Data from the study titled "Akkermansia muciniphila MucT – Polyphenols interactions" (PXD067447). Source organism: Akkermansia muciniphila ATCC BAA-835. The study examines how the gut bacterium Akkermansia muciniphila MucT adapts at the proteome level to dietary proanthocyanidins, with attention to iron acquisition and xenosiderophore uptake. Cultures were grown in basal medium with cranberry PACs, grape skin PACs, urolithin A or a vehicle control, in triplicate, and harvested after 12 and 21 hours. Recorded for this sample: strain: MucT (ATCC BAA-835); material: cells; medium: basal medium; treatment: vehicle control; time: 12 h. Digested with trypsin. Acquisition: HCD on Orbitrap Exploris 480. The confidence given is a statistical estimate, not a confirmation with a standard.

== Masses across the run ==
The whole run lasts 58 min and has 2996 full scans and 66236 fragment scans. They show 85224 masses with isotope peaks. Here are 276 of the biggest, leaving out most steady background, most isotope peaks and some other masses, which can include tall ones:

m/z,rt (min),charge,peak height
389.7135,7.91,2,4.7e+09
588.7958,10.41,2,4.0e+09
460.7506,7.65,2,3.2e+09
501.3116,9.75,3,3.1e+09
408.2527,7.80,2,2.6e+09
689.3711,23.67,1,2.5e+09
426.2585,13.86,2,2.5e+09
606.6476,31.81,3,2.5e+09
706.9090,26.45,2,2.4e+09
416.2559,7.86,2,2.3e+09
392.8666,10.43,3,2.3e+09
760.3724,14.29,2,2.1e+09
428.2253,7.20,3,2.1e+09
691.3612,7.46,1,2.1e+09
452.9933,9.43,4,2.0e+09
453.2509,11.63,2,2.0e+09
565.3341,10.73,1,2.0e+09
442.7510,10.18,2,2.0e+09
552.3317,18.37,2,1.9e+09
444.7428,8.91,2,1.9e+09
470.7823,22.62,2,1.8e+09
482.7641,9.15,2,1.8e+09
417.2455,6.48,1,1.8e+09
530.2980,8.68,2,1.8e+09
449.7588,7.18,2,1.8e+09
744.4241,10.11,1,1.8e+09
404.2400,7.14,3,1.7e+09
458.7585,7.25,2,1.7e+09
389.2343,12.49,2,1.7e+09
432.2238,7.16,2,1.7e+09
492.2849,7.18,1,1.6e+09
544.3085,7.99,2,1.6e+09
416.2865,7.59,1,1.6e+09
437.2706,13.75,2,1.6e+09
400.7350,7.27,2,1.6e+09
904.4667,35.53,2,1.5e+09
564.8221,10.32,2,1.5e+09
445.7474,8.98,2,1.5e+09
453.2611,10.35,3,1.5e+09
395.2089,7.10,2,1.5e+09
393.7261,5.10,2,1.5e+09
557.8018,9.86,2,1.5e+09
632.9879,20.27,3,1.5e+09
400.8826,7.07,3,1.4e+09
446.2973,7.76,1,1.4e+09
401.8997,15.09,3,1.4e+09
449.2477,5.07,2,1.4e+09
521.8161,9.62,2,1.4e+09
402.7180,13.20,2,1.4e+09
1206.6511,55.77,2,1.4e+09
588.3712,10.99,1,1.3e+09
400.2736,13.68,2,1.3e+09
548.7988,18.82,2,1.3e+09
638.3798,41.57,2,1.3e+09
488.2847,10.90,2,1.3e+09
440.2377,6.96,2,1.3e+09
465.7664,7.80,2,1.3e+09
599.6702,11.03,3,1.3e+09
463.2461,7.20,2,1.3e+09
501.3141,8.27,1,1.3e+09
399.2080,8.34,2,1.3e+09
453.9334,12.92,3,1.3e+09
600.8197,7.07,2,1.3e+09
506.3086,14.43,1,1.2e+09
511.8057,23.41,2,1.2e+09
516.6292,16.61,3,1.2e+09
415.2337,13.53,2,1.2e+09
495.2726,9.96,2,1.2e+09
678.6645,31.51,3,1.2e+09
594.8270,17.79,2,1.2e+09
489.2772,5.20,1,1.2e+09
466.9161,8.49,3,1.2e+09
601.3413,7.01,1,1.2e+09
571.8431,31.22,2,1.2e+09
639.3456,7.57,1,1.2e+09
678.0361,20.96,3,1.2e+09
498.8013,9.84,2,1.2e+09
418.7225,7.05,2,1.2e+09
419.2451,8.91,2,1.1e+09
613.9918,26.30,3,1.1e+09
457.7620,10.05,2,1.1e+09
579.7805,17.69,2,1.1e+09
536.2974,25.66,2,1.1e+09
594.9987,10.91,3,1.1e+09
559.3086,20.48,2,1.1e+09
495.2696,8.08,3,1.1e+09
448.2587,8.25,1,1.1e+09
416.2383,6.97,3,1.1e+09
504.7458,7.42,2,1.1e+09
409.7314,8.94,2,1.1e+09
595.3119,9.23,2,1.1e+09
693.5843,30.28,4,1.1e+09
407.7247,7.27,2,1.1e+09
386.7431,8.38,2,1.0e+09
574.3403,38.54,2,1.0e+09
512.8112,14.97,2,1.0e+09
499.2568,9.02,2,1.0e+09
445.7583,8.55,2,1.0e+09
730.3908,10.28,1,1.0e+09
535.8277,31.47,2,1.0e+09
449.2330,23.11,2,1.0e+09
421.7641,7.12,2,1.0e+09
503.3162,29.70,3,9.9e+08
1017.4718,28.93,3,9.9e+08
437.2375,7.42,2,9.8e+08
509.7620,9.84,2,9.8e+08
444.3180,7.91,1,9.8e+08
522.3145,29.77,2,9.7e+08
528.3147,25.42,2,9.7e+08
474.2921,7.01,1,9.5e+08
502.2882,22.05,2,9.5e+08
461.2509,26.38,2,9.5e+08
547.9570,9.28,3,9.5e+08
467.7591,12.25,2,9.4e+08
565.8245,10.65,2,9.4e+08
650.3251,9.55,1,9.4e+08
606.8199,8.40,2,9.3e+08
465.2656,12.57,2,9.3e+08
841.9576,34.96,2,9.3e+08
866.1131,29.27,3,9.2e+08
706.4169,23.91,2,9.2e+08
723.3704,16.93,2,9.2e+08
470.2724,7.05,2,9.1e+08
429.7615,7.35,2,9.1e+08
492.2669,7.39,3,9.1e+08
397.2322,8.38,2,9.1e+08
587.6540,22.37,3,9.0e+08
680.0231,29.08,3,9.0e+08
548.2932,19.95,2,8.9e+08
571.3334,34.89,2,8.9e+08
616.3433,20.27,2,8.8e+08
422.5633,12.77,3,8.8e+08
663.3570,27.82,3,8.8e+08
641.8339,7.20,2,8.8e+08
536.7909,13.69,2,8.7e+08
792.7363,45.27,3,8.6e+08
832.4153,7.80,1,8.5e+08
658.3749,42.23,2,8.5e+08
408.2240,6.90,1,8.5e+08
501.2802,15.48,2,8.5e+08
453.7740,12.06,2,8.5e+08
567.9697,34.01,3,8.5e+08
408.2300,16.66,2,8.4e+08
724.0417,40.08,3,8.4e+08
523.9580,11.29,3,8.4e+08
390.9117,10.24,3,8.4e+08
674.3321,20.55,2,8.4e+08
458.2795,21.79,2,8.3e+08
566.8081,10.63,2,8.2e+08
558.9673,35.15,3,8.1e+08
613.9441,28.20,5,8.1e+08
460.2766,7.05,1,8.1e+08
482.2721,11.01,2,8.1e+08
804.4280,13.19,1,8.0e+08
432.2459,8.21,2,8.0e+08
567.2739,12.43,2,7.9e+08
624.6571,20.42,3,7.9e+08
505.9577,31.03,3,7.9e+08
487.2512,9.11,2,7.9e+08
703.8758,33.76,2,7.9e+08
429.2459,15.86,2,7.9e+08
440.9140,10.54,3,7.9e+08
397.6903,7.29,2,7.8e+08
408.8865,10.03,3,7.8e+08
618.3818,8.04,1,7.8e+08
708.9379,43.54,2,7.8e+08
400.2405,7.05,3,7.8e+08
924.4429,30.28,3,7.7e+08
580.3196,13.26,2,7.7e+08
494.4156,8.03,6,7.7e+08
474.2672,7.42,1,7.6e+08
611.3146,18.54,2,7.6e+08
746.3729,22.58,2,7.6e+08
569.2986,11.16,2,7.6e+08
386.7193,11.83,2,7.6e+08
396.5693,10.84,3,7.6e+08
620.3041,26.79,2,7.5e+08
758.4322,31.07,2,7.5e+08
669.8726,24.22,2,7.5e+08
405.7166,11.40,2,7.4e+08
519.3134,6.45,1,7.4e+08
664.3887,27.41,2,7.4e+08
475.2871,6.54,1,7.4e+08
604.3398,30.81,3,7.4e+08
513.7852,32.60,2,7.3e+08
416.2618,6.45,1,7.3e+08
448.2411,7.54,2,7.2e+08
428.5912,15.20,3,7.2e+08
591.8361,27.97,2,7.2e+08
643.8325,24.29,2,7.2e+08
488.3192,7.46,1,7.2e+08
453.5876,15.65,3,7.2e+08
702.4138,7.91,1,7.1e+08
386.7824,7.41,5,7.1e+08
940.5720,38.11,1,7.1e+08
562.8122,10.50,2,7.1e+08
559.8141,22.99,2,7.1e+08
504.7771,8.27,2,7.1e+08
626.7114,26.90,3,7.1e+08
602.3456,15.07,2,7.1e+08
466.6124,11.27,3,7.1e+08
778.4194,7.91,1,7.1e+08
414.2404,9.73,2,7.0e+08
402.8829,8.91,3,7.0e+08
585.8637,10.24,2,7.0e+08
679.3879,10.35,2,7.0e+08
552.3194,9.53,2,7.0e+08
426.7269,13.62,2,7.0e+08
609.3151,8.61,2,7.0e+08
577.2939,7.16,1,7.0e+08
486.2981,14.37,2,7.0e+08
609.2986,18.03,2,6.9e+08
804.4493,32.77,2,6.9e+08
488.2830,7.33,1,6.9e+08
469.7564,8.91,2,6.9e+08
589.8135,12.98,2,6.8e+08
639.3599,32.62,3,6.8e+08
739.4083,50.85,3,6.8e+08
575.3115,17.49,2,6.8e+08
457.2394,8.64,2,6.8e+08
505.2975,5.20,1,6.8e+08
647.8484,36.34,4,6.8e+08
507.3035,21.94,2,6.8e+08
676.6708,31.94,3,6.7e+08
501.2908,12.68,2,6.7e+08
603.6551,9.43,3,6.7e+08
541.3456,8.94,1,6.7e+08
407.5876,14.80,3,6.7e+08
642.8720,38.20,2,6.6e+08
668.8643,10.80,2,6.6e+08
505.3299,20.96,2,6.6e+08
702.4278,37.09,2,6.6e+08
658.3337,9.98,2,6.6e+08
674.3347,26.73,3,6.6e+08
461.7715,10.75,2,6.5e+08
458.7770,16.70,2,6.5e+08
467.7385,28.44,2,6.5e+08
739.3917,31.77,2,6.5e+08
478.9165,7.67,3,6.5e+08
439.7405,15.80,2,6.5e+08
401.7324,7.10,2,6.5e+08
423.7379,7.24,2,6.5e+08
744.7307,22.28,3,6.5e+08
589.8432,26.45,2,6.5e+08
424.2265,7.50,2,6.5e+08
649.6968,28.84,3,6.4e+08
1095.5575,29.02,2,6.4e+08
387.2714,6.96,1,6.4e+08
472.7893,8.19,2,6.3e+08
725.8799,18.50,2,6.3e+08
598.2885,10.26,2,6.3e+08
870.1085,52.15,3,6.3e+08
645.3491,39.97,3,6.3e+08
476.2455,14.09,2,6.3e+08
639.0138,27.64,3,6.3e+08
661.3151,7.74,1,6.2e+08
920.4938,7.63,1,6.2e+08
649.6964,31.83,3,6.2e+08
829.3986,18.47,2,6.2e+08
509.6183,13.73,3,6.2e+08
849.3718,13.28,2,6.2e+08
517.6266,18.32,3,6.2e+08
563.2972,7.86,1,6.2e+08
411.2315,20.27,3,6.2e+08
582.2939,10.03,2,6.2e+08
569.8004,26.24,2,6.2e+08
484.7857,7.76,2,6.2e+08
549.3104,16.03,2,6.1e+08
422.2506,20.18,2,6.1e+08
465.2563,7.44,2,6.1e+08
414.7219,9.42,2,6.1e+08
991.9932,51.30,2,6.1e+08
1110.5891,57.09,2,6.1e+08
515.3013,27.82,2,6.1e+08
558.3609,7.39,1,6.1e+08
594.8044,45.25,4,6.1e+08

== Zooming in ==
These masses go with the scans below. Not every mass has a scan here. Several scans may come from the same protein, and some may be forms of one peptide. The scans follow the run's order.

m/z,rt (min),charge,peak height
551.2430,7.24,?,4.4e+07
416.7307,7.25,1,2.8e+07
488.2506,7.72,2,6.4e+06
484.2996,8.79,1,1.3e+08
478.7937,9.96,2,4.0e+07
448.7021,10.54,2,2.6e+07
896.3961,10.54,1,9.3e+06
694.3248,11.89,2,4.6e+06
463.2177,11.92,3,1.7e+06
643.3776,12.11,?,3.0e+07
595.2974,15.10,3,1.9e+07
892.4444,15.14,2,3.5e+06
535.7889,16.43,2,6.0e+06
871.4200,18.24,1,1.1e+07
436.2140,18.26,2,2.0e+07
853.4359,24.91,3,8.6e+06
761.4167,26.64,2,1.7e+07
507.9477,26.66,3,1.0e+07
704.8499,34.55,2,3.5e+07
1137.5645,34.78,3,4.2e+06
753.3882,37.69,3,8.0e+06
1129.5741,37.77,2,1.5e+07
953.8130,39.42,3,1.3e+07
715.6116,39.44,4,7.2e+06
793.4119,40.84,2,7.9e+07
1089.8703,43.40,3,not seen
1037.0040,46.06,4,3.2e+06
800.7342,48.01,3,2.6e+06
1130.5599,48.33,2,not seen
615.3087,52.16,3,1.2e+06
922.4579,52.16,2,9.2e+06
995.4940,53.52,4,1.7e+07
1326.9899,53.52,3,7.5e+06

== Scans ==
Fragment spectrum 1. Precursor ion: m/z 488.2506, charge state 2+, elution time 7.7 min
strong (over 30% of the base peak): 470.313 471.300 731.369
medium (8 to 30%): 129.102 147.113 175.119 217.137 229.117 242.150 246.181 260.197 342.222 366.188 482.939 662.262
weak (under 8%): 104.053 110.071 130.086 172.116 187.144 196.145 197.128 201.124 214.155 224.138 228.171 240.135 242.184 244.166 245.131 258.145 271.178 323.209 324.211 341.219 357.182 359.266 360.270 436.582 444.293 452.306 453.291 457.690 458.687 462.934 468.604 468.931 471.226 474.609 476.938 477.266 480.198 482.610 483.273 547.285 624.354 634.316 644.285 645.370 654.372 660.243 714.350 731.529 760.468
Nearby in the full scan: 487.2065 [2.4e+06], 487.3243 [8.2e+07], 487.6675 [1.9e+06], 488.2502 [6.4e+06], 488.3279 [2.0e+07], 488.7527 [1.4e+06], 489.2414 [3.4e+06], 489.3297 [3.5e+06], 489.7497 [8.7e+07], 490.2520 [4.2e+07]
Putative IDs:
1. MIPSKEDR (0.99)
From: C_GCAxxG_C_C family protein (CXT95_09300, A0AAX0WIR7)
Assignments: 731.37 [y6], 366.19 [y6^2+], 217.14 [a2], 175.12 [y1], 634.32 [y5], 547.29 [y4], 104.05 [imm M], 245.13 [b2], 357.18 [y6-H2O^2+]

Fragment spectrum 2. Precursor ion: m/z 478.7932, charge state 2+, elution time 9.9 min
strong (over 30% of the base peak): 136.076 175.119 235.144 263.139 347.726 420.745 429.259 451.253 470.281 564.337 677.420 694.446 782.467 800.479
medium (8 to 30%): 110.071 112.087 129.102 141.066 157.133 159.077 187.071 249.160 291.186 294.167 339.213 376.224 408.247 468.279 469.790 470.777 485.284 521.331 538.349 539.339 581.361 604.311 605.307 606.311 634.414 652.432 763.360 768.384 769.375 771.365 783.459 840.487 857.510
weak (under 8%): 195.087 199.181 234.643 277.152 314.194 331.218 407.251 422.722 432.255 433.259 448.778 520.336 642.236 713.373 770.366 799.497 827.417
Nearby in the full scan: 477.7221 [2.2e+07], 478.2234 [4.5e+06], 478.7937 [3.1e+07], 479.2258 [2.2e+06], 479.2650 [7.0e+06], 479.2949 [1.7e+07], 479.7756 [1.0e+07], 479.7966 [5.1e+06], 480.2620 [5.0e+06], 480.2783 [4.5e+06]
Putative IDs:
1. VYLIHRR (0.99)
From: Thioredoxin reductase (Amuc_1269, B2URK9)
Assignments: 175.12 [y1], 235.14 [a2], 263.14 [b2], 136.08 [imm Y], 677.42 [y5-NH3], 429.26 [y6^2+], 470.28 [precursor-NH3^2+], 564.34 [y4-NH3], 451.25 [y3-NH3], 347.73 [y5^2+], 420.75 [y6-NH3^2+], 782.47 [b6], 694.45 [y5], 468.28 [y3], 376.22 [b3], 840.49 [y6-NH3], 110.07 [imm H], 339.21 [y5-NH3^2+], 581.36 [y4], 112.09 [imm R-NH3], 291.19 [y4^2+], 469.79 [precursor-H2O^2+], 857.51 [y6], 294.17 [int(HR)], 249.16 [int(YL-CO)], 277.15 [int(YL)], 520.34 [int(LIHR)], 407.25 [int(IHR)], 314.19 [y2-NH3], 331.22 [y2]

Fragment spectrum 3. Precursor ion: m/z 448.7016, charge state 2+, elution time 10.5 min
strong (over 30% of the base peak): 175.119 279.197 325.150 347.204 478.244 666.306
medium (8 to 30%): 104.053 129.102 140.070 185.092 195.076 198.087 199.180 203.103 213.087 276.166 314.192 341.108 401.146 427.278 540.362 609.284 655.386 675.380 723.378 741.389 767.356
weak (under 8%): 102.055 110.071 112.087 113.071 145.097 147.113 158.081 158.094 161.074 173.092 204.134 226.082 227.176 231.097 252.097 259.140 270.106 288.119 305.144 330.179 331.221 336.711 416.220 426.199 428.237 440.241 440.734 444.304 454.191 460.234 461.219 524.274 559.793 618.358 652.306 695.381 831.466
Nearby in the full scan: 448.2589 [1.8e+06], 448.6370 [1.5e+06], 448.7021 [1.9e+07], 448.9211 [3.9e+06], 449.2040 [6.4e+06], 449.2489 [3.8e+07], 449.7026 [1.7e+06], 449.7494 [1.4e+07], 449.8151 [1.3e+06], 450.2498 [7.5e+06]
Putative IDs:
1. ETGMMATR (0.99)
From: Thioredoxin reductase (Amuc_1269, B2URK9)
Assignments: 478.24 [y4], 666.31 [y6], 347.20 [y3], 175.12 [y1], 276.17 [y2], 609.28 [y5], 104.05 [imm M], 401.15 [b4-H2O], 203.10 [a2], 213.09 [b2-H2O], 767.36 [y7], 102.06 [a1], 270.11 [b3-H2O], 112.09 [imm R-NH3], 231.10 [b2], 259.14 [y2-NH3], 288.12 [b3], 330.18 [y3-NH3], 461.22 [y4-NH3], 173.09 [int(AT)], 460.23 [y4-H2O], 145.10 [int(AT-CO)], 305.14 [y5^2+], 158.09 [y1-NH3]

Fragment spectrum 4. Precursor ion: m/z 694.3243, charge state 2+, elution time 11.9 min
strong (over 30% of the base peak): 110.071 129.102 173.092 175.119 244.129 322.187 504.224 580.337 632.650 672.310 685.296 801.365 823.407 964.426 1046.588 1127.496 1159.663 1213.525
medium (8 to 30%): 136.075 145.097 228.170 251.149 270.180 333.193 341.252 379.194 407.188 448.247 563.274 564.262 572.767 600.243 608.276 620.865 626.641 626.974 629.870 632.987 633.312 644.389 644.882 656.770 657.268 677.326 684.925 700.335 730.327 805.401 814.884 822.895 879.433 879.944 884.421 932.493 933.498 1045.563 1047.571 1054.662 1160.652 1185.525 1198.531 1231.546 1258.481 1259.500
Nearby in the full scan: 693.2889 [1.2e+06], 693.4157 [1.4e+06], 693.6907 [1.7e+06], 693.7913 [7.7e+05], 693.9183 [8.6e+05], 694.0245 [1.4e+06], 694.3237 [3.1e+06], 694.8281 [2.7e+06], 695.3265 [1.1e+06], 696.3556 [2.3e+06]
Putative IDs:
1. TAAYYASRPCER (0.90)
From: C_GCAxxG_C_C family protein (CXT95_09300, A0AAX0WIR7)
Assignments: 175.12 [y1], 964.43 [y8-NH3], 244.13 [b3], 173.09 [b2], 801.37 [y7-NH3], 1213.53 [b11], 504.22 [y4], 1127.50 [y9-NH3], 730.33 [y6-NH3], 1198.53 [y10-NH3], 145.10 [a2], 884.42 [b8], 572.77 [y9^2+], 407.19 [b4], 608.28 [y10^2+], 379.19 [a4], 136.08 [imm Y]

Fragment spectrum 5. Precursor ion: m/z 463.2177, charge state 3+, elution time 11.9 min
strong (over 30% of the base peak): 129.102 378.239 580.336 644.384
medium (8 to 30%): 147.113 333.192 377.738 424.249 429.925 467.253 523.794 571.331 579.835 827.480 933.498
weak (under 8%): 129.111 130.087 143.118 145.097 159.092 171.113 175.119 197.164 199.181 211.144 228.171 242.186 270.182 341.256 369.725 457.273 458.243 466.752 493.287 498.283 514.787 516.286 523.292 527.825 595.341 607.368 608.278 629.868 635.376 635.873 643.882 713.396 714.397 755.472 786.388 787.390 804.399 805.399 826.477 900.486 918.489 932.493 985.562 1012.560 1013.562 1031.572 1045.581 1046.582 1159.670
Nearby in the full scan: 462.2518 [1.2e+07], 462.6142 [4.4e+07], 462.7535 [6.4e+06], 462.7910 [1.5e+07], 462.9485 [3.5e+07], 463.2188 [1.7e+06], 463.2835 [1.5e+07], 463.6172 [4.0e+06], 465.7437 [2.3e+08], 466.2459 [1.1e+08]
Putative IDs:
1. TAAYYASRPCER (0.60)
2. other (0.40)
From: C_GCAxxG_C_C family protein (CXT95_09300, A0AAX0WIR7), if the peptide is right
Assignments: 608.28 [y10^2+], 175.12 [y1], 145.10 [a2]
Another precursor seems to contribute: VKLLKERGEWK (3+, m/z 462.61): 147.11 [y1], 228.17 [b2], 333.19 [y2], 341.26 [b3], 804.40 [y6], 932.49 [y7], 1045.58 [y8]

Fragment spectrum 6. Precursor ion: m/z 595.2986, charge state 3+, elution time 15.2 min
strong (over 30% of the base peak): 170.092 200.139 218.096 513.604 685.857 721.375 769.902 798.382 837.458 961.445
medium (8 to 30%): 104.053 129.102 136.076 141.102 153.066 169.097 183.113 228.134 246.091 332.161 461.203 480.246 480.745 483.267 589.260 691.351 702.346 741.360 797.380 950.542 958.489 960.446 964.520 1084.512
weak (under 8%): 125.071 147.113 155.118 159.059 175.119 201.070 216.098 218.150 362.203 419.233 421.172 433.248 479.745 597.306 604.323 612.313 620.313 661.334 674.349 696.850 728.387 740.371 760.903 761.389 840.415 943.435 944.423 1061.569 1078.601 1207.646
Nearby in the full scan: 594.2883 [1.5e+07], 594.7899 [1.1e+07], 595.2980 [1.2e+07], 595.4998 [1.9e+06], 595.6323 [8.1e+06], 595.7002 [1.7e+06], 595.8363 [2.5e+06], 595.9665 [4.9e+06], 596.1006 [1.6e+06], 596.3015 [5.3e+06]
Putative IDs:
1. NMPAYEQLPKEHQAK (0.99)
From: Lipoprotein (Amuc_0897, B2UQJ5)
Assignments: 769.90 [y13^2+], 200.14 [y2-H2O], 837.46 [y7], 513.60 [y13^3+], 218.10 [a2], 685.86 [y11^2+], 721.38 [y12^2+], 129.10 [y1-H2O], 136.08 [imm Y], 702.35 [int(PAYEQL)], 589.26 [int(PAYEQ)], 950.54 [y8], 246.09 [b2], 461.20 [int(PAYE)], 332.16 [int(PAY)], 483.27 [y4], 104.05 [imm M], 691.35 [int(PKEHQA)], 1207.65 [y10], 1078.60 [y9], 604.32 [y10^2+], 761.39 [y13-NH3^2+], 421.17 [int(YEQ)], 147.11 [y1], 218.15 [y2], 419.23 [y7^2+], 1061.57 [y9-NH3], 760.90 [y13-H2O^2+], 612.31 [y5], 620.31 [int(PKEHQ)]

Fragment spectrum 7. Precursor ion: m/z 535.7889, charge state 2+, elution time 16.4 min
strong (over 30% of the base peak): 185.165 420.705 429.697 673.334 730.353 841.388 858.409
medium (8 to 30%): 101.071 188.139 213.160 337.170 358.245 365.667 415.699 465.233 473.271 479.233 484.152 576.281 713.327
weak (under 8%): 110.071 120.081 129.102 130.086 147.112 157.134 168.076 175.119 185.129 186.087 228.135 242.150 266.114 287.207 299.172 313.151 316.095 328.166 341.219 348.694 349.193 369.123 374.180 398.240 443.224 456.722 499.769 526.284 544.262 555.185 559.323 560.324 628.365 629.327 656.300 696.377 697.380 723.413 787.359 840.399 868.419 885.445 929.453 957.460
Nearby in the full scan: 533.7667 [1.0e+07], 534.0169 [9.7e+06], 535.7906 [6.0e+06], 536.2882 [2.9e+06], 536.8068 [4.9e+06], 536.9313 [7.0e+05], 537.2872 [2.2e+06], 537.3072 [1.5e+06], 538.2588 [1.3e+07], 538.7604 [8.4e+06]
Putative IDs:
1. LVQPDGSAQR (0.25)
2. other (0.75)
From: Sugar-binding protein (CXU22_03470, A0A2N8HF09), if the peptide is right
Assignments: 730.35 [y7], 420.71 [y8-H2O^2+], 858.41 [y8], 185.17 [a2], 841.39 [y8-NH3], 101.07 [imm Q], 213.16 [b2], 713.33 [y7-NH3], 228.14 [int(VQ)], 840.40 [y8-H2O], 341.22 [b3], 175.12 [y1]

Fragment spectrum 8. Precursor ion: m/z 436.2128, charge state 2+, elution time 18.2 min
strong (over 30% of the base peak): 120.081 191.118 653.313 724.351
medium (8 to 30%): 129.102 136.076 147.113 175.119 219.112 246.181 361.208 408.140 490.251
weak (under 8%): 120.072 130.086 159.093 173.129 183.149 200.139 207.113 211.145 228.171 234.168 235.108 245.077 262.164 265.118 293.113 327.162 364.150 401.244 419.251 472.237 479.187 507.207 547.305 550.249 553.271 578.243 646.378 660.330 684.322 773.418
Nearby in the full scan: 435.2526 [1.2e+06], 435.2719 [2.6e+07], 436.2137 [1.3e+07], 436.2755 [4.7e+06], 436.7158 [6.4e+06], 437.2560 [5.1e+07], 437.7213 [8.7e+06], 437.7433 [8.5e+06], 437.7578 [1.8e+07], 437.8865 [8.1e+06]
Putative IDs:
1. FAYEDVK (0.99)
From: Thioredoxin reductase (Amuc_1269, B2URK9)
Assignments: 120.08 [imm F], 653.31 [y5], 724.35 [y6], 191.12 [a2], 246.18 [y2], 408.14 [int(YED)], 219.11 [b2], 136.08 [imm Y], 147.11 [y1], 361.21 [y3], 490.25 [y4], 129.10 [y1-H2O], 293.11 [int(YE)], 130.09 [y1-NH3], 235.11 [int(AY)], 207.11 [int(AY-CO)], 472.24 [y4-H2O], 507.21 [int(YEDV)], 228.17 [y2-H2O], 265.12 [int(YE-CO)], 245.08 [int(ED)], 364.15 [int(AYE)], 327.16 [y5^2+]

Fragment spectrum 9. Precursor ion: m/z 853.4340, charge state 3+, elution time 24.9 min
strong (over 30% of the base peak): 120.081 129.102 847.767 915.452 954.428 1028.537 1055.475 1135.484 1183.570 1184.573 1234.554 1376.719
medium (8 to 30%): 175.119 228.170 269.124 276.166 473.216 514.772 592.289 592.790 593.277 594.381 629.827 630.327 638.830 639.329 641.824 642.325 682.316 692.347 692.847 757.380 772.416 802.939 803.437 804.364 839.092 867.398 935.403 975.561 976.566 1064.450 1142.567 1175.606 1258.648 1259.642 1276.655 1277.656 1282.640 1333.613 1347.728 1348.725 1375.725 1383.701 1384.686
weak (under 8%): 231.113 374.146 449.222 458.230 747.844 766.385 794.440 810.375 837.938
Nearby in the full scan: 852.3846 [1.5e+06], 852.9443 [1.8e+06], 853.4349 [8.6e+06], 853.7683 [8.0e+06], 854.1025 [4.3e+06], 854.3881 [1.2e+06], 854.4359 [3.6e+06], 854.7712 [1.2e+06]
Putative IDs:
1. SVVRDEATGLFTVKTSGQNYETR (0.99)
From: Thioredoxin reductase (Amuc_1269, B2URK9)
Assignments: 1055.48 [y9], 954.43 [y8], 1028.54 [b10], 1184.57 [y10 M+1], 1183.57 [y10], 120.08 [imm F], 915.45 [b9], 1376.72 [b13 M+1], 867.40 [y7], 592.79 [y10^2+ M+1], 592.29 [y10^2+], 1375.73 [b13], 276.17 [y2], 1175.61 [b11], 630.33 [b12-H2O^2+ M+1], 1277.66 [b12 M+1], 1276.66 [b12], 629.83 [b12-H2O^2+], 1348.73 [a13 M+1], 1347.73 [a13], 514.77 [b10^2+], 639.33 [b12^2+ M+1], 802.94 [b15^2+], 1282.64 [y11], 1259.64 [b12-H2O M+1], 638.83 [b12^2+], 1258.65 [b12-H2O], 228.17 [int(VK)], 642.33 [y11^2+ M+1], 692.85 [y12^2+ M+1], 757.38 [b7], 641.82 [y11^2+], 682.32 [y5], 175.12 [y1], 692.35 [y12^2+], 810.38 [y6], 449.22 [b9-H2O^2+], 458.23 [b9^2+], 837.94 [b16-NH3^2+]

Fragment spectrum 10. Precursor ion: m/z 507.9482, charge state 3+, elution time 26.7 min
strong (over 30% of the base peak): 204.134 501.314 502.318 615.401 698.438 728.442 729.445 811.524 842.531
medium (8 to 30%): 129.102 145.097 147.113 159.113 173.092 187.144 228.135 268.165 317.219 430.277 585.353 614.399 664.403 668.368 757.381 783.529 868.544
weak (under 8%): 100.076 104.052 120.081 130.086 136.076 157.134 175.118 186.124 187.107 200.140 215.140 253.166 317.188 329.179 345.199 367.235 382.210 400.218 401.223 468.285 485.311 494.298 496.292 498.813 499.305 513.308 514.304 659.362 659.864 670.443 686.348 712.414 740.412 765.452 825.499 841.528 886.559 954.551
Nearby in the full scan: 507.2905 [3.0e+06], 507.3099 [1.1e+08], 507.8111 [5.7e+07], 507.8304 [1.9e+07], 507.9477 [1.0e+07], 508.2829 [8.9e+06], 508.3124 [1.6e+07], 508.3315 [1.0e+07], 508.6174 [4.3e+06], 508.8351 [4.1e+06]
Putative IDs:
1. SVVRDEATGLFTVK (0.90)
From: Thioredoxin reductase (Amuc_1269, B2URK9)
Assignments: 159.11 [a2], 129.10 [y1-H2O], 147.11 [y1], 268.17 [b3-H2O], 668.37 [y12^2+], 664.40 [y6], 757.38 [b7], 187.11 [b2], 659.86 [y12-H2O^2+ M+1], 130.09 [y1-NH3], 686.35 [b6], 659.36 [y12-H2O^2+], 494.30 [y4], 120.08 [imm F], 765.45 [y7]
Another precursor seems to contribute: ATINLALAAR (2+, m/z 507.31): 173.09 [b2], 175.12 [y1], 400.22 [b4], 430.28 [y4], 501.31 [y5], 614.40 [y6], 728.44 [y7], 841.53 [y8]

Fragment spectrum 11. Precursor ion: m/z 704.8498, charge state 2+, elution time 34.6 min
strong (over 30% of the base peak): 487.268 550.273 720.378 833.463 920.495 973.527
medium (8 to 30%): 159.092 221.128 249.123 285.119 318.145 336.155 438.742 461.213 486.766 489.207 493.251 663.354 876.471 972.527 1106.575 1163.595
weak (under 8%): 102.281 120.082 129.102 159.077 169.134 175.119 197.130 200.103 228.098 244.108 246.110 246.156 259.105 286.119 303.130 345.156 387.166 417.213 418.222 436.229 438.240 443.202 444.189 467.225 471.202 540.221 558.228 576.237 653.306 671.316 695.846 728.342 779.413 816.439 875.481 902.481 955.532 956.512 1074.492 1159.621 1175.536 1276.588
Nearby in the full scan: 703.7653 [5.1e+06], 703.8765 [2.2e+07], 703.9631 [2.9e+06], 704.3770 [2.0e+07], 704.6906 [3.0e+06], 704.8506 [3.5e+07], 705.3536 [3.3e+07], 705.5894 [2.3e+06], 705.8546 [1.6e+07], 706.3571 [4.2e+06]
Putative IDs:
1. SGTGWSLGLGGGGFR (0.99)
From: Lipoprotein (Amuc_0897, B2UQJ5)
Assignments: 920.50 [y10], 720.38 [y8], 550.27 [y6], 833.46 [y9], 1106.58 [y11], 663.35 [y7], 461.21 [a5], 1163.60 [y12], 159.09 [imm W], 285.12 [b4-H2O], 493.25 [y5], 489.21 [b5], 576.24 [b6], 471.20 [b5-H2O], 558.23 [b6-H2O], 902.48 [y10-H2O], 175.12 [y1], 303.13 [b4], 671.32 [b7-H2O], 244.11 [int(GW)], 816.44 [y9-NH3], 228.10 [b3-H2O], 695.85 [precursor-H2O^2+], 120.08 [imm F], 345.16 [int(TGW)], 246.11 [b3], 728.34 [b8-H2O], 418.22 [y4-H2O], 159.08 [int(GT)], 436.23 [y4]

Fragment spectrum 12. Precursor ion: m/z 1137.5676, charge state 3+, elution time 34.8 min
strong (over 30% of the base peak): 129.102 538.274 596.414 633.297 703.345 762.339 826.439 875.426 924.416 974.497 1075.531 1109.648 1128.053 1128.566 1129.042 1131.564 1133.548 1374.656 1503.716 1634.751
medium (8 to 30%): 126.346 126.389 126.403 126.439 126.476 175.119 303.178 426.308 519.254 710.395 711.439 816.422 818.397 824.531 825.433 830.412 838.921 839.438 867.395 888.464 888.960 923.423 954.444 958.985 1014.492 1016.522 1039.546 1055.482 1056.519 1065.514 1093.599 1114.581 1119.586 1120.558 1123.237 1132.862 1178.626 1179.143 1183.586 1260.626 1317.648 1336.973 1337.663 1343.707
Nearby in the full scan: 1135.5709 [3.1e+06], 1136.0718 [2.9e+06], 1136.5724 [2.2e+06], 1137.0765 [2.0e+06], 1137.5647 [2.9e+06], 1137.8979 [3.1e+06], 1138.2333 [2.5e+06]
Compared with scan 9, the neutral mass is about 852.40 Da heavier. Recurring here: scan 9's y1, y7, y8, y9 and y10.
Putative IDs:
1. FAYEDVKSVVRDEATGLFTVKTSGQNYETR (0.60)
2. other (0.40)
From: Thioredoxin reductase (Amuc_1269, B2URK9), if the peptide is right
Assignments: 875.43 [b16-H2O^2+], 1128.57 [y20-NH3^2+], 1131.56 [precursor-H2O^3+], 1128.05 [y20-H2O^2+], 1055.48 [y9], 175.12 [y1], 1183.59 [y10], 923.42 [b8-NH3], 1114.58 [b20^2+], 954.44 [y8], 1178.63 [b21^2+], 1343.71 [y24^2+], 867.40 [y7], 1120.56 [b10-H2O], 1056.52 [b19-NH3^2+]

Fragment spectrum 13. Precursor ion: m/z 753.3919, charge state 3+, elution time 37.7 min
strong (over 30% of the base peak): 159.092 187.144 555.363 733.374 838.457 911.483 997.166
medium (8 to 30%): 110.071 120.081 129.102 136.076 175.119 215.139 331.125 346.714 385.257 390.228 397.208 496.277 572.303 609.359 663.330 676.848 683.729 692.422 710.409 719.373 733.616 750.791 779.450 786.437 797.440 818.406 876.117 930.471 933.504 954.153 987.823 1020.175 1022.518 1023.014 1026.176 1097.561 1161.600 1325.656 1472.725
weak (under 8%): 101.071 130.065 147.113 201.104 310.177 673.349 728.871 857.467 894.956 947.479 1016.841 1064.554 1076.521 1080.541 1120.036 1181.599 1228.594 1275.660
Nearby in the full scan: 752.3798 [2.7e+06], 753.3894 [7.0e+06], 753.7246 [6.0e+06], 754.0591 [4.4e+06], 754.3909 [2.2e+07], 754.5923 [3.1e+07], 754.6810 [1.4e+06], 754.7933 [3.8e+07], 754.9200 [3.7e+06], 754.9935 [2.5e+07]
Putative IDs:
1. TLSNEKIFPMWNSTIVSYK (0.99)
From: Thioredoxin reductase (Amuc_1269, B2URK9)
Assignments: 187.14 [a2], 159.09 [imm W], 911.48 [y8], 215.14 [b2], 1097.56 [y9], 797.44 [y7], 1325.66 [y11], 397.21 [y3], 120.08 [imm F], 129.10 [y1-H2O], 933.50 [b8], 572.30 [b10-H2O^2+], 1161.60 [b10], 496.28 [y4], 1023.01 [y17^2+ M+1], 136.08 [imm Y], 786.44 [b7], 710.41 [y6], 1472.73 [y12], 1022.52 [y17^2+], 663.33 [y11^2+], 609.36 [y5], 331.13 [int(SNE)], 310.18 [y2], 1080.54 [y9-NH3], 1228.59 [y10], 147.11 [y1], 673.35 [b6]
Another precursor seems to contribute: VIAPWRDPEFRQQFPGRTEMIAYAESHGIPIR (5+, m/z 754.39): 175.12 [y1], 385.26 [y3], 555.36 [y5], 692.42 [y6], 779.45 [y7], 838.46 [b7], 1064.55 [b9]

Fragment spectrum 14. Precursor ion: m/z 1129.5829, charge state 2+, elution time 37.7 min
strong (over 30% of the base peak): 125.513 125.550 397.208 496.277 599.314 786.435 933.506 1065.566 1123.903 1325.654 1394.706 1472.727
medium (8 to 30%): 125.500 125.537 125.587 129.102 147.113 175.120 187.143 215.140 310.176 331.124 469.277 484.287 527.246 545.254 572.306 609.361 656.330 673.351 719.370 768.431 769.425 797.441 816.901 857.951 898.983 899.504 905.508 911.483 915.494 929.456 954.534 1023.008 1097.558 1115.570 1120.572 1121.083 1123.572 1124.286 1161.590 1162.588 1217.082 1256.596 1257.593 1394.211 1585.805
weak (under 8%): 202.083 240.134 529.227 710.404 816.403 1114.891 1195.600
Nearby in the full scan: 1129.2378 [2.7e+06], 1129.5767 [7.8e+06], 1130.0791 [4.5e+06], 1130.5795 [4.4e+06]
Same neutral mass as scan 13, at another charge and at about the same time. The peaks in common include scan 13's y4, y5, y6, y7, y8, y9, y11 and y12.
Putative IDs:
1. TLSNEKIFPMWNSTIVSYK (0.99)
From: Thioredoxin reductase (Amuc_1269, B2URK9)
Assignments: 1325.65 [y11], 786.44 [b7], 933.51 [b8], 1472.73 [y12], 397.21 [y3], 496.28 [y4], 545.25 [b5], 129.10 [y1-H2O], 673.35 [b6], 768.43 [b7-H2O], 911.48 [y8], 1585.81 [y13], 331.12 [int(SNE)], 310.18 [y2], 187.14 [a2], 1121.08 [precursor-H2O^2+ M+1], 215.14 [b2], 147.11 [y1], 1162.59 [b10 M+1], 797.44 [y7], 656.33 [b6-NH3], 816.90 [b14-H2O^2+ M+1], 609.36 [y5], 1097.56 [y9], 1161.59 [b10], 527.25 [b5-H2O], 905.51 [a8], 915.49 [b8-H2O], 1120.57 [precursor-H2O^2+], 710.40 [y6], 816.40 [b14-H2O^2+], 202.08 [int(SN)]

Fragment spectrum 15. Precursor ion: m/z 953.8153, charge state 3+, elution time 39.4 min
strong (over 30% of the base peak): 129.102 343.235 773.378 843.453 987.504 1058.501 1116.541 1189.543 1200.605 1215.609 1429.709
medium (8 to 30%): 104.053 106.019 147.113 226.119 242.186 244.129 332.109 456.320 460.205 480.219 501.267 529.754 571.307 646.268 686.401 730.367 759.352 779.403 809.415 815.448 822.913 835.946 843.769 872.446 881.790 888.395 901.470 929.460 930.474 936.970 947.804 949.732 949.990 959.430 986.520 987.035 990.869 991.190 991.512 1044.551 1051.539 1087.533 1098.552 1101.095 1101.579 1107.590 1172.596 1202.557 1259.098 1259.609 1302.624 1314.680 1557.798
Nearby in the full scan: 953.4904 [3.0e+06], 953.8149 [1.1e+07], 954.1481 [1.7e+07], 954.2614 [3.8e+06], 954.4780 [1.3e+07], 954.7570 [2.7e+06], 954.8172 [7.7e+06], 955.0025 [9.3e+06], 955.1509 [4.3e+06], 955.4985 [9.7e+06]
Putative IDs:
1. TDDKGELEAVMLKDVVEGDETELPVK (0.99)
From: Thioredoxin reductase (Amuc_1269, B2URK9)
Assignments: 129.10 [y1-H2O], 343.24 [y3], 987.50 [y9], 1116.54 [y10], 1215.61 [y11], 773.38 [b14^2+], 1058.50 [b10], 1429.71 [y13], 1200.61 [y22^2+], 1189.54 [b11], 822.91 [b15^2+], 1302.62 [b12], 456.32 [y4], 959.43 [b9], 244.13 [int(DK)], 147.11 [y1], 1314.68 [y12], 815.45 [y7], 646.27 [b6], 881.79 [y24^3+], 1259.61 [b23^2+ M+1], 779.40 [y14^2+], 888.40 [b8], 930.47 [y8], 872.45 [b16^2+], 759.35 [b7], 1202.56 [b22^2+], 947.80 [precursor-H2O^3+], 1107.59 [y20^2+], 901.47 [y16^2+], 1557.80 [y14], 986.52 [y18^2+], 480.22 [b9^2+], 332.11 [b3], 104.05 [imm M], 835.95 [y15^2+], 460.21 [b4], 529.75 [b10^2+], 242.19 [int(LK)], 1259.10 [b23^2+], 936.97 [b17^2+]

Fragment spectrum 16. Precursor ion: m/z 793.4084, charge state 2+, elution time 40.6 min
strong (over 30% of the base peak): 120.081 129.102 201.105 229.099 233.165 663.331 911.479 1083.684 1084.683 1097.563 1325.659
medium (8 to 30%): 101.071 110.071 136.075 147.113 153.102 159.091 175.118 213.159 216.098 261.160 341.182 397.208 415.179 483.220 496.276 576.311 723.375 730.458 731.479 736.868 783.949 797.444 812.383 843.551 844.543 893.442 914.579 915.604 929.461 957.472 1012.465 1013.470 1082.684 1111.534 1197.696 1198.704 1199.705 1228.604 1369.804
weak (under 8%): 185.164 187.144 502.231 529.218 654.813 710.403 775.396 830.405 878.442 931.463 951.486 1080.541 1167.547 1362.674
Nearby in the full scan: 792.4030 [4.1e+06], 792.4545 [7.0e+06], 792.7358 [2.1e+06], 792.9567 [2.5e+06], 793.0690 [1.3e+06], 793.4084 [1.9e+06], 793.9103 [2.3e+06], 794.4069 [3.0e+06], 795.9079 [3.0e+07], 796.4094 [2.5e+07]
Relative to scan 14, this peptide measures about 672.35 Da lighter. Recurring here: scan 14's y1, y3, y4, y6, y7, y8, y9 and y11. Moved by the same mass: that scan's b8 to 261.16 (b2 here).
Putative IDs:
1. IFPMWNSTIVSYK (0.99)
From: Thioredoxin reductase (Amuc_1269, B2URK9)
Assignments: 1097.56 [y9], 663.33 [y11^2+], 201.11 [int(PM-CO)], 120.08 [imm F], 1325.66 [y11], 911.48 [y8], 233.17 [a2], 229.10 [int(PM)], 129.10 [y1-H2O], 1228.60 [y10], 397.21 [y3], 159.09 [imm W], 797.44 [y7], 136.08 [imm Y], 496.28 [y4], 261.16 [b2], 147.11 [y1], 736.87 [y12^2+], 415.18 [int(PMW)], 213.16 [int(IV)], 185.16 [int(IV-CO)], 654.81 [y11-NH3^2+], 710.40 [y6], 1080.54 [y9-NH3]

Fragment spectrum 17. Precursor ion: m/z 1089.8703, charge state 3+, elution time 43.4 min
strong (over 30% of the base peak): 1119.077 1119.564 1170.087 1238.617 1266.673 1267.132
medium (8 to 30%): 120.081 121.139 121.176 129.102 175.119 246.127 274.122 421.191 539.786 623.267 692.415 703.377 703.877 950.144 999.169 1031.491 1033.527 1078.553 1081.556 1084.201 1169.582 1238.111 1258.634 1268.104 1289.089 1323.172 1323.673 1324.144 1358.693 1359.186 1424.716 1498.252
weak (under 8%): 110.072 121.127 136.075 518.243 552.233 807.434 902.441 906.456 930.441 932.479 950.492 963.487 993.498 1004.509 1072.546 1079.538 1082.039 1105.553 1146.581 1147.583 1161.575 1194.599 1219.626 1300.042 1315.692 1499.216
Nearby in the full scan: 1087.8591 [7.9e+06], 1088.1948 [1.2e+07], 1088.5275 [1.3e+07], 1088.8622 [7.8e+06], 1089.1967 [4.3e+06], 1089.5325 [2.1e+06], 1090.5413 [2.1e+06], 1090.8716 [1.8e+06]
Putative IDs:
1. C(pam)VFMAIGHTPNTSFLGDLVDRDDAGYIIR (0.40)
2. other (0.60)
From: Thioredoxin reductase (Amuc_1269, B2URK9), if the peptide is right
Assignments: 1119.08 [y20^2+], 1238.62 [y22^2+ M+1], 1170.09 [y21^2+ M+1], 1323.67 [y24^2+ M+1], 421.19 [b3], 1084.20 [precursor-NH3^3+], 1359.19 [y25^2+ M+1], 692.42 [y6], 1169.58 [y21^2+], 274.12 [b2], 175.12 [y1], 246.13 [a2], 623.27 [b5], 1323.17 [y24^2+], 539.79 [y9^2+], 1031.49 [b9], 703.88 [y12^2+ M+1], 1238.11 [y22^2+], 703.38 [y12^2+], 120.08 [imm F], 1358.69 [y25^2+], 1078.55 [y9], 930.44 [b8], 552.23 [b4], 807.43 [y7], 136.08 [imm Y], 902.44 [a8], 1004.51 [y18-H2O^2+], 110.07 [imm H]

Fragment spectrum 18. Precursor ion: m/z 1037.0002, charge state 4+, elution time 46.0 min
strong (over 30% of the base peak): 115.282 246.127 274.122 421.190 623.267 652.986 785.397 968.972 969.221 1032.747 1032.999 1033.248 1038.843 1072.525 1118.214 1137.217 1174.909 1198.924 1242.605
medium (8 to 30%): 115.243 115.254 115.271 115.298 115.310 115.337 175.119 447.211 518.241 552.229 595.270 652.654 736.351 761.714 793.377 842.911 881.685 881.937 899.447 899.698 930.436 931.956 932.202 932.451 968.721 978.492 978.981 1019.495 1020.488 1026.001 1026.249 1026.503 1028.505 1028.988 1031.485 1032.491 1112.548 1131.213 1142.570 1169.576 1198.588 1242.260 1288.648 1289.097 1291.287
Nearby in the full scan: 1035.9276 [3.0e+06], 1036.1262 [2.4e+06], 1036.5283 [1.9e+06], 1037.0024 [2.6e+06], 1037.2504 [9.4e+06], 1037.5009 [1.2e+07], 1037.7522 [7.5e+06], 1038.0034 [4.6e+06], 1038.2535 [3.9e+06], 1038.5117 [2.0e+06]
Putative IDs:
1. C(pam)VFMAIGHTPNTSFLGDLVDRDDAGYIIRETGMMATR (0.40)
2. other (0.60)
From: Thioredoxin reductase (Amuc_1269, B2URK9), if the peptide is right
Assignments: 1137.22 [y31^3+], 1033.00 [precursor-NH3^4+ M+1], 1033.25 [precursor-NH3^4+ M+2], 1038.84 [y28^3+], 1032.75 [precursor-NH3^4+], 1198.92 [y33^3+ M+1], 969.22 [y35^4+ M+2], 968.97 [y35^4+ M+1], 421.19 [b3], 1072.53 [y29^3+], 785.40 [y14^2+], 274.12 [b2], 1174.91 [y32^3+], 652.99 [y17^3+ M+1], 1118.21 [y30^3+], 1242.61 [y34^3+ M+1], 246.13 [a2], 623.27 [b5], 652.65 [y17^3+], 1032.49 [precursor-H2O^4+], 761.71 [y20^3+], 1031.49 [b9], 1198.59 [y33^3+], 968.72 [y35^4+], 518.24 [y9-NH3^2+], 932.45 [y34^4+ M+2], 930.44 [b8], 842.91 [y15^2+], 552.23 [b4], 175.12 [y1], 1291.29 [y35^3+], 932.20 [y34^4+ M+1], 978.49 [y17^2+], 736.35 [b6], 1028.99 [b19-H2O^2+], 595.27 [a5], 1242.26 [y34^3+], 931.96 [y34^4+], 793.38 [b7]

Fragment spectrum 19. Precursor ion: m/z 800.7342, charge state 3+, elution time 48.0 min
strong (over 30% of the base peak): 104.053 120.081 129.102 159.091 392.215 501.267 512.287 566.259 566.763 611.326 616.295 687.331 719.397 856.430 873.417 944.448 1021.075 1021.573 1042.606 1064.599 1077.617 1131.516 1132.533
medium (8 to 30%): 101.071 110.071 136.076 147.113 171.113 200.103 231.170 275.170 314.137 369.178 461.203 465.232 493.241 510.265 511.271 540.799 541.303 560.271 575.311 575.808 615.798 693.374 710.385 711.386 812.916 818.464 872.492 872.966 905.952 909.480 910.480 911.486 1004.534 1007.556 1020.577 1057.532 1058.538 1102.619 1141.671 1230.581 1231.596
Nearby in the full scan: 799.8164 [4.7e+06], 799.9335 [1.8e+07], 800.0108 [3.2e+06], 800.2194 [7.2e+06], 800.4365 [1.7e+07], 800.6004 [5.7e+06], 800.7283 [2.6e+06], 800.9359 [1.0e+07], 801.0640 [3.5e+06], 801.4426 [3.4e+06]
Putative IDs:
1. GELEKGMSPMAVLLAWGEPEQK (0.90)
From: Lipoprotein (Amuc_0897, B2UQJ5)
Assignments: 129.10 [y1-H2O], 501.27 [y4], 159.09 [imm W], 873.42 [y7], 687.33 [y6], 944.45 [y8], 566.76 [b11^2+ M+1], 512.29 [int(PMAVL)], 104.05 [imm M], 566.26 [b11^2+], 1131.52 [b11], 616.30 [b12^2+ M+1], 101.07 [imm Q], 615.80 [b12^2+], 1230.58 [b12], 1058.54 [y9 M+1], 1057.53 [y9], 147.11 [y1], 275.17 [y2]

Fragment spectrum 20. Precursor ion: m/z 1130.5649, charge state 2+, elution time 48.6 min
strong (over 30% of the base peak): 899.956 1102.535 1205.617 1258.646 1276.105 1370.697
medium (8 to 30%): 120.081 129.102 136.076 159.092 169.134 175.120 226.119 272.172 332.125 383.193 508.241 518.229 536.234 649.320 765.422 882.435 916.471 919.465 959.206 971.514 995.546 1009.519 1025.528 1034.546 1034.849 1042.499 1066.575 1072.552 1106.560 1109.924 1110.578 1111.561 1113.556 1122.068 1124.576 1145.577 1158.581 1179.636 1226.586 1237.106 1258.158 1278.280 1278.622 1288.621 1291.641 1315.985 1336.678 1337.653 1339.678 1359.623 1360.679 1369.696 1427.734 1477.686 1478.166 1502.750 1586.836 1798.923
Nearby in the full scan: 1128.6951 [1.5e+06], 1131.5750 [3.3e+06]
Putative IDs:
1. GMSPMAVLLAWGEPEQKMAGR isolated at M+1 (0.70)
2. other (0.30)
From: Lipoprotein (Amuc_0897, B2UQJ5), if the peptide is right
Assignments: 1102.54 [y10], 1288.62 [y11], 916.47 [y8], 159.09 [imm W], 971.51 [b10], 175.12 [y1]

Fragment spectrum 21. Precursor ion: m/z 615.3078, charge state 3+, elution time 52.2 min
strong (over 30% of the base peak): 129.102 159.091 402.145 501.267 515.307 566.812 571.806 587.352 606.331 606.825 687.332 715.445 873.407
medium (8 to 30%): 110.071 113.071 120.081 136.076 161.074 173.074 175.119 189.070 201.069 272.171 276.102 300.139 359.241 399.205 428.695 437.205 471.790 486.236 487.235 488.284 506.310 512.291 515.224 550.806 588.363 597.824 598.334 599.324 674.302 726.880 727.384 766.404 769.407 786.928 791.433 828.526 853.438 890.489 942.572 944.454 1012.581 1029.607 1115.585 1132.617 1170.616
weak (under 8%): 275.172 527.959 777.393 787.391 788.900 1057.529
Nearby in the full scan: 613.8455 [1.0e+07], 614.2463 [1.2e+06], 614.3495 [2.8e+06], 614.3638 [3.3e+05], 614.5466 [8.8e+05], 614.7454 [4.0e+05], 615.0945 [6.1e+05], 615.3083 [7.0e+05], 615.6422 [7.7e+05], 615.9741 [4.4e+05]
Against scan 19, this peptide measures about 556.28 Da lighter. Shared peaks include that scan's y2, y4, y6, y7, y8 and y9. Shifted by that mass: that scan's b12 to 674.30 (b7 here).
Putative IDs:
1. GMSPMAVLLAWGEPEQK (0.99)
From: Lipoprotein (Amuc_0897, B2UQJ5)
Assignments: 687.33 [y6], 501.27 [y4], 159.09 [imm W], 873.41 [y7], 129.10 [y1-H2O], 944.45 [y8], 161.07 [a2], 189.07 [b2], 276.10 [b3], 428.70 [y7-NH3^2+], 727.38 [y13-H2O^2+], 300.14 [int(PMA)], 399.21 [int(PMAV)], 1170.62 [y10], 674.30 [b7], 512.29 [int(PMAVL)], 437.21 [y7^2+], 275.17 [y2], 787.39 [b8], 1057.53 [y9]

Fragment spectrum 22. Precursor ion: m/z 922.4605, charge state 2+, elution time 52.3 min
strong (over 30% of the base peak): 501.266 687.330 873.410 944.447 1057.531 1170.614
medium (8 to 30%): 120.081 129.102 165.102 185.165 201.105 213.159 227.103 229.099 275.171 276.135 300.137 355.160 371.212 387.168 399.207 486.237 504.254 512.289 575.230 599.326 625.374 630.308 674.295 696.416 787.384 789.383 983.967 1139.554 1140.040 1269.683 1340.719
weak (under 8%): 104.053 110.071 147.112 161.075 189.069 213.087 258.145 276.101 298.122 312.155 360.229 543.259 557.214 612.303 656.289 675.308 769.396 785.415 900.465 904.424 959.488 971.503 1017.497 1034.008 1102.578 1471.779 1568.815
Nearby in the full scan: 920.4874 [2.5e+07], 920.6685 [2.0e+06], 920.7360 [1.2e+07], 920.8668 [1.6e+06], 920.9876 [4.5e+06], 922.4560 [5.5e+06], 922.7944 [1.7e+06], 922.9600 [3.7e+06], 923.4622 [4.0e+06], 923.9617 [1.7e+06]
Same neutral mass as scan 21, in a different charge state and at about the same time. Shared peaks include that scan's b8, y2, y4, y6, y7, y8, y9 and y10.
Putative IDs:
1. GMSPMAVLLAWGEPEQK (0.99)
From: Lipoprotein (Amuc_0897, B2UQJ5)
Assignments: 501.27 [y4], 944.45 [y8], 873.41 [y7], 1170.61 [y10], 1057.53 [y9], 687.33 [y6], 1269.68 [y11], 300.14 [int(PMA)], 399.21 [int(PMAV)], 185.17 [int(VL-CO)], 213.16 [int(VL)], 129.10 [y1-H2O], 512.29 [int(PMAVL)], 1340.72 [y12], 674.30 [b7], 575.23 [b6], 355.16 [int(PEQ)], 625.37 [int(PMAVLL)], 275.17 [y2], 387.17 [int(SPMA)], 229.10 [int(PM)], 630.31 [y5], 201.11 [int(PM-CO)], 227.10 [int(EP)], 787.38 [b8], 189.07 [b2], 656.29 [b7-H2O], 147.11 [y1], 276.10 [b3], 612.30 [y5-H2O], 971.50 [b10], 900.47 [b9], 258.15 [y2-NH3], 161.08 [a2], 1568.82 [y14], 104.05 [imm M]

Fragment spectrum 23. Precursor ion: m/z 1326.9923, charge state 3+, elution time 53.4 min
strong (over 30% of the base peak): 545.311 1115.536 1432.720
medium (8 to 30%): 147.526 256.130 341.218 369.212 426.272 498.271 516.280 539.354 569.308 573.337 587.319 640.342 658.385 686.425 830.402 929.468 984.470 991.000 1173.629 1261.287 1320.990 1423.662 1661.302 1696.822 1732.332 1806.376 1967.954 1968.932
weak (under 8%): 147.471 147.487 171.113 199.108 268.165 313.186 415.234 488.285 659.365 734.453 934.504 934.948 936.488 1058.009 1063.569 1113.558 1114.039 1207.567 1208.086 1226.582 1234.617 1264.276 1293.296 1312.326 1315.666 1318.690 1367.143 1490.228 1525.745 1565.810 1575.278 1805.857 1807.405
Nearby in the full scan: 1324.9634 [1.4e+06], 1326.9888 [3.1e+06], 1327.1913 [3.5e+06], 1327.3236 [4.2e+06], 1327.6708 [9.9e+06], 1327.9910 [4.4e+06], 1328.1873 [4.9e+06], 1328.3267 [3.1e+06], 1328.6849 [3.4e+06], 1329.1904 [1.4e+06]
Putative IDs:
1. TPGLFAAGDVADPHYRQAISSAGMGCSAAIEAERYLLGL (0.90)
From: Thioredoxin reductase (Amuc_1269, B2URK9)
Assignments: 1432.72 [y27^2+], 1115.54 [b12], 369.21 [b4], 341.22 [a4], 1661.30 [y32^2+], 1732.33 [y34^2+], 516.28 [b5], 830.40 [b9], 1696.82 [y16], 991.00 [b19^2+], 498.27 [b5-H2O], 569.31 [b6-H2O], 587.32 [b6], 256.13 [b3], 1320.99 [precursor-H2O^3+], 640.34 [b7-H2O], 929.47 [b10], 1315.67 [y25^2+], 1575.28 [y30^2+], 268.17 [int(PGL)], 1490.23 [y28^2+], 1525.75 [y29^2+], 488.29 [a5], 1293.30 [y38^3+], 1805.86 [y35^2+], 1063.57 [y9], 171.11 [a2], 415.23 [int(PGLF)], 734.45 [y6], 1207.57 [b24^2+], 1565.81 [y15], 313.19 [int(QAI)], 199.11 [b2], 1113.56 [b22^2+]
Another precursor seems to contribute: LGIAALFPKEMGMMAGVYDIPGIMK (2+, m/z 1327.19): 426.27 [b5], 539.35 [b6], 545.31 [y5], 686.43 [b7], 936.49 [y8], 1967.95 [y18]

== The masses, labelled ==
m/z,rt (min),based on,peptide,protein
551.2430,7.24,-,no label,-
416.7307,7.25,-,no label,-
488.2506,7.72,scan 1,MIPSKEDR,C_GCAxxG_C_C family protein (A0AAX0WIR7)
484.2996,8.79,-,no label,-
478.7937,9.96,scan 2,VYLIHRR,Thioredoxin reductase (B2URK9)
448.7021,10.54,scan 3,ETGMMATR,Thioredoxin reductase (B2URK9)
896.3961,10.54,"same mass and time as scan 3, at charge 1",ETGMMATR,Thioredoxin reductase (B2URK9)
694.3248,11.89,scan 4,TAAYYASRPCER,C_GCAxxG_C_C family protein (A0AAX0WIR7)
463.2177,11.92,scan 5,TAAYYASRPCER (uncertain),"C_GCAxxG_C_C family protein (A0AAX0WIR7), if the peptide is right"
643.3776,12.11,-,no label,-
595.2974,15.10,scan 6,NMPAYEQLPKEHQAK,Lipoprotein (B2UQJ5)
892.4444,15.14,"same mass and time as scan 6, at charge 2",NMPAYEQLPKEHQAK,Lipoprotein (B2UQJ5)
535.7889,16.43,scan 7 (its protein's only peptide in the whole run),LVQPDGSAQR (only a guess),"Sugar-binding protein (A0A2N8HF09), if the peptide is right (rests on one peptide)"
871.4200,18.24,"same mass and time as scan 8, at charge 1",FAYEDVK,Thioredoxin reductase (B2URK9)
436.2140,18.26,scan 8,FAYEDVK,Thioredoxin reductase (B2URK9)
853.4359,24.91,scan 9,SVVRDEATGLFTVKTSGQNYETR,Thioredoxin reductase (B2URK9)
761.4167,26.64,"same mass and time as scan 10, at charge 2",SVVRDEATGLFTVK,Thioredoxin reductase (B2URK9)
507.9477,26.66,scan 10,SVVRDEATGLFTVK,Thioredoxin reductase (B2URK9)
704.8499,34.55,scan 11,SGTGWSLGLGGGGFR,Lipoprotein (B2UQJ5)
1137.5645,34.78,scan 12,FAYEDVKSVVRDEATGLFTVKTSGQNYETR (uncertain),"Thioredoxin reductase (B2URK9), if the peptide is right"
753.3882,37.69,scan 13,TLSNEKIFPMWNSTIVSYK,Thioredoxin reductase (B2URK9)
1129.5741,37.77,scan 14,TLSNEKIFPMWNSTIVSYK,Thioredoxin reductase (B2URK9)
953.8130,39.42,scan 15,TDDKGELEAVMLKDVVEGDETELPVK,Thioredoxin reductase (B2URK9)
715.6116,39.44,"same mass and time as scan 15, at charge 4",TDDKGELEAVMLKDVVEGDETELPVK,Thioredoxin reductase (B2URK9)
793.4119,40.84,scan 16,IFPMWNSTIVSYK,Thioredoxin reductase (B2URK9)
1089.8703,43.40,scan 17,C(pam)VFMAIGHTPNTSFLGDLVDRDDAGYIIR (only a guess),"Thioredoxin reductase (B2URK9), if the peptide is right"
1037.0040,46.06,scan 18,C(pam)VFMAIGHTPNTSFLGDLVDRDDAGYIIRETGMMATR (only a guess),"Thioredoxin reductase (B2URK9), if the peptide is right"
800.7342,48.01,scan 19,GELEKGMSPMAVLLAWGEPEQK,Lipoprotein (B2UQJ5)
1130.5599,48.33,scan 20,GMSPMAVLLAWGEPEQKMAGR isolated at M+1 (uncertain),"Lipoprotein (B2UQJ5), if the peptide is right"
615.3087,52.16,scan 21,GMSPMAVLLAWGEPEQK,Lipoprotein (B2UQJ5)
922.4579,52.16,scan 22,GMSPMAVLLAWGEPEQK,Lipoprotein (B2UQJ5)
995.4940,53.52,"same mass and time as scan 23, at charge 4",TPGLFAAGDVADPHYRQAISSAGMGCSAAIEAERYLLGL,Thioredoxin reductase (B2URK9)
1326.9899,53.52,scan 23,TPGLFAAGDVADPHYRQAISSAGMGCSAAIEAERYLLGL,Thioredoxin reductase (B2URK9)

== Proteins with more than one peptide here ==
- Scans 1 and 4: 2 peptides of C_GCAxxG_C_C family protein (CXT95_09300, A0AAX0WIR7). These scans cover residues 1-8 and 128-139 of its 171 residues. Scan 5 may belong here too.
- Scans 2, 3, 8, 9, 10, 13, 14, 15, 16 and 23: 9 peptides of Thioredoxin reductase (Amuc_1269, B2URK9). These scans cover residues 76-105, 170-176, 189-233 and 263-309 of its 309 residues. Scans 12, 17 and 18 may belong here too.
- Scans 6, 11, 19, 21 and 22: 4 peptides of Lipoprotein (Amuc_0897, B2UQJ5). These scans cover residues 32-46, 50-71 and 89-103 of its 145 residues. Scan 20 may belong here too.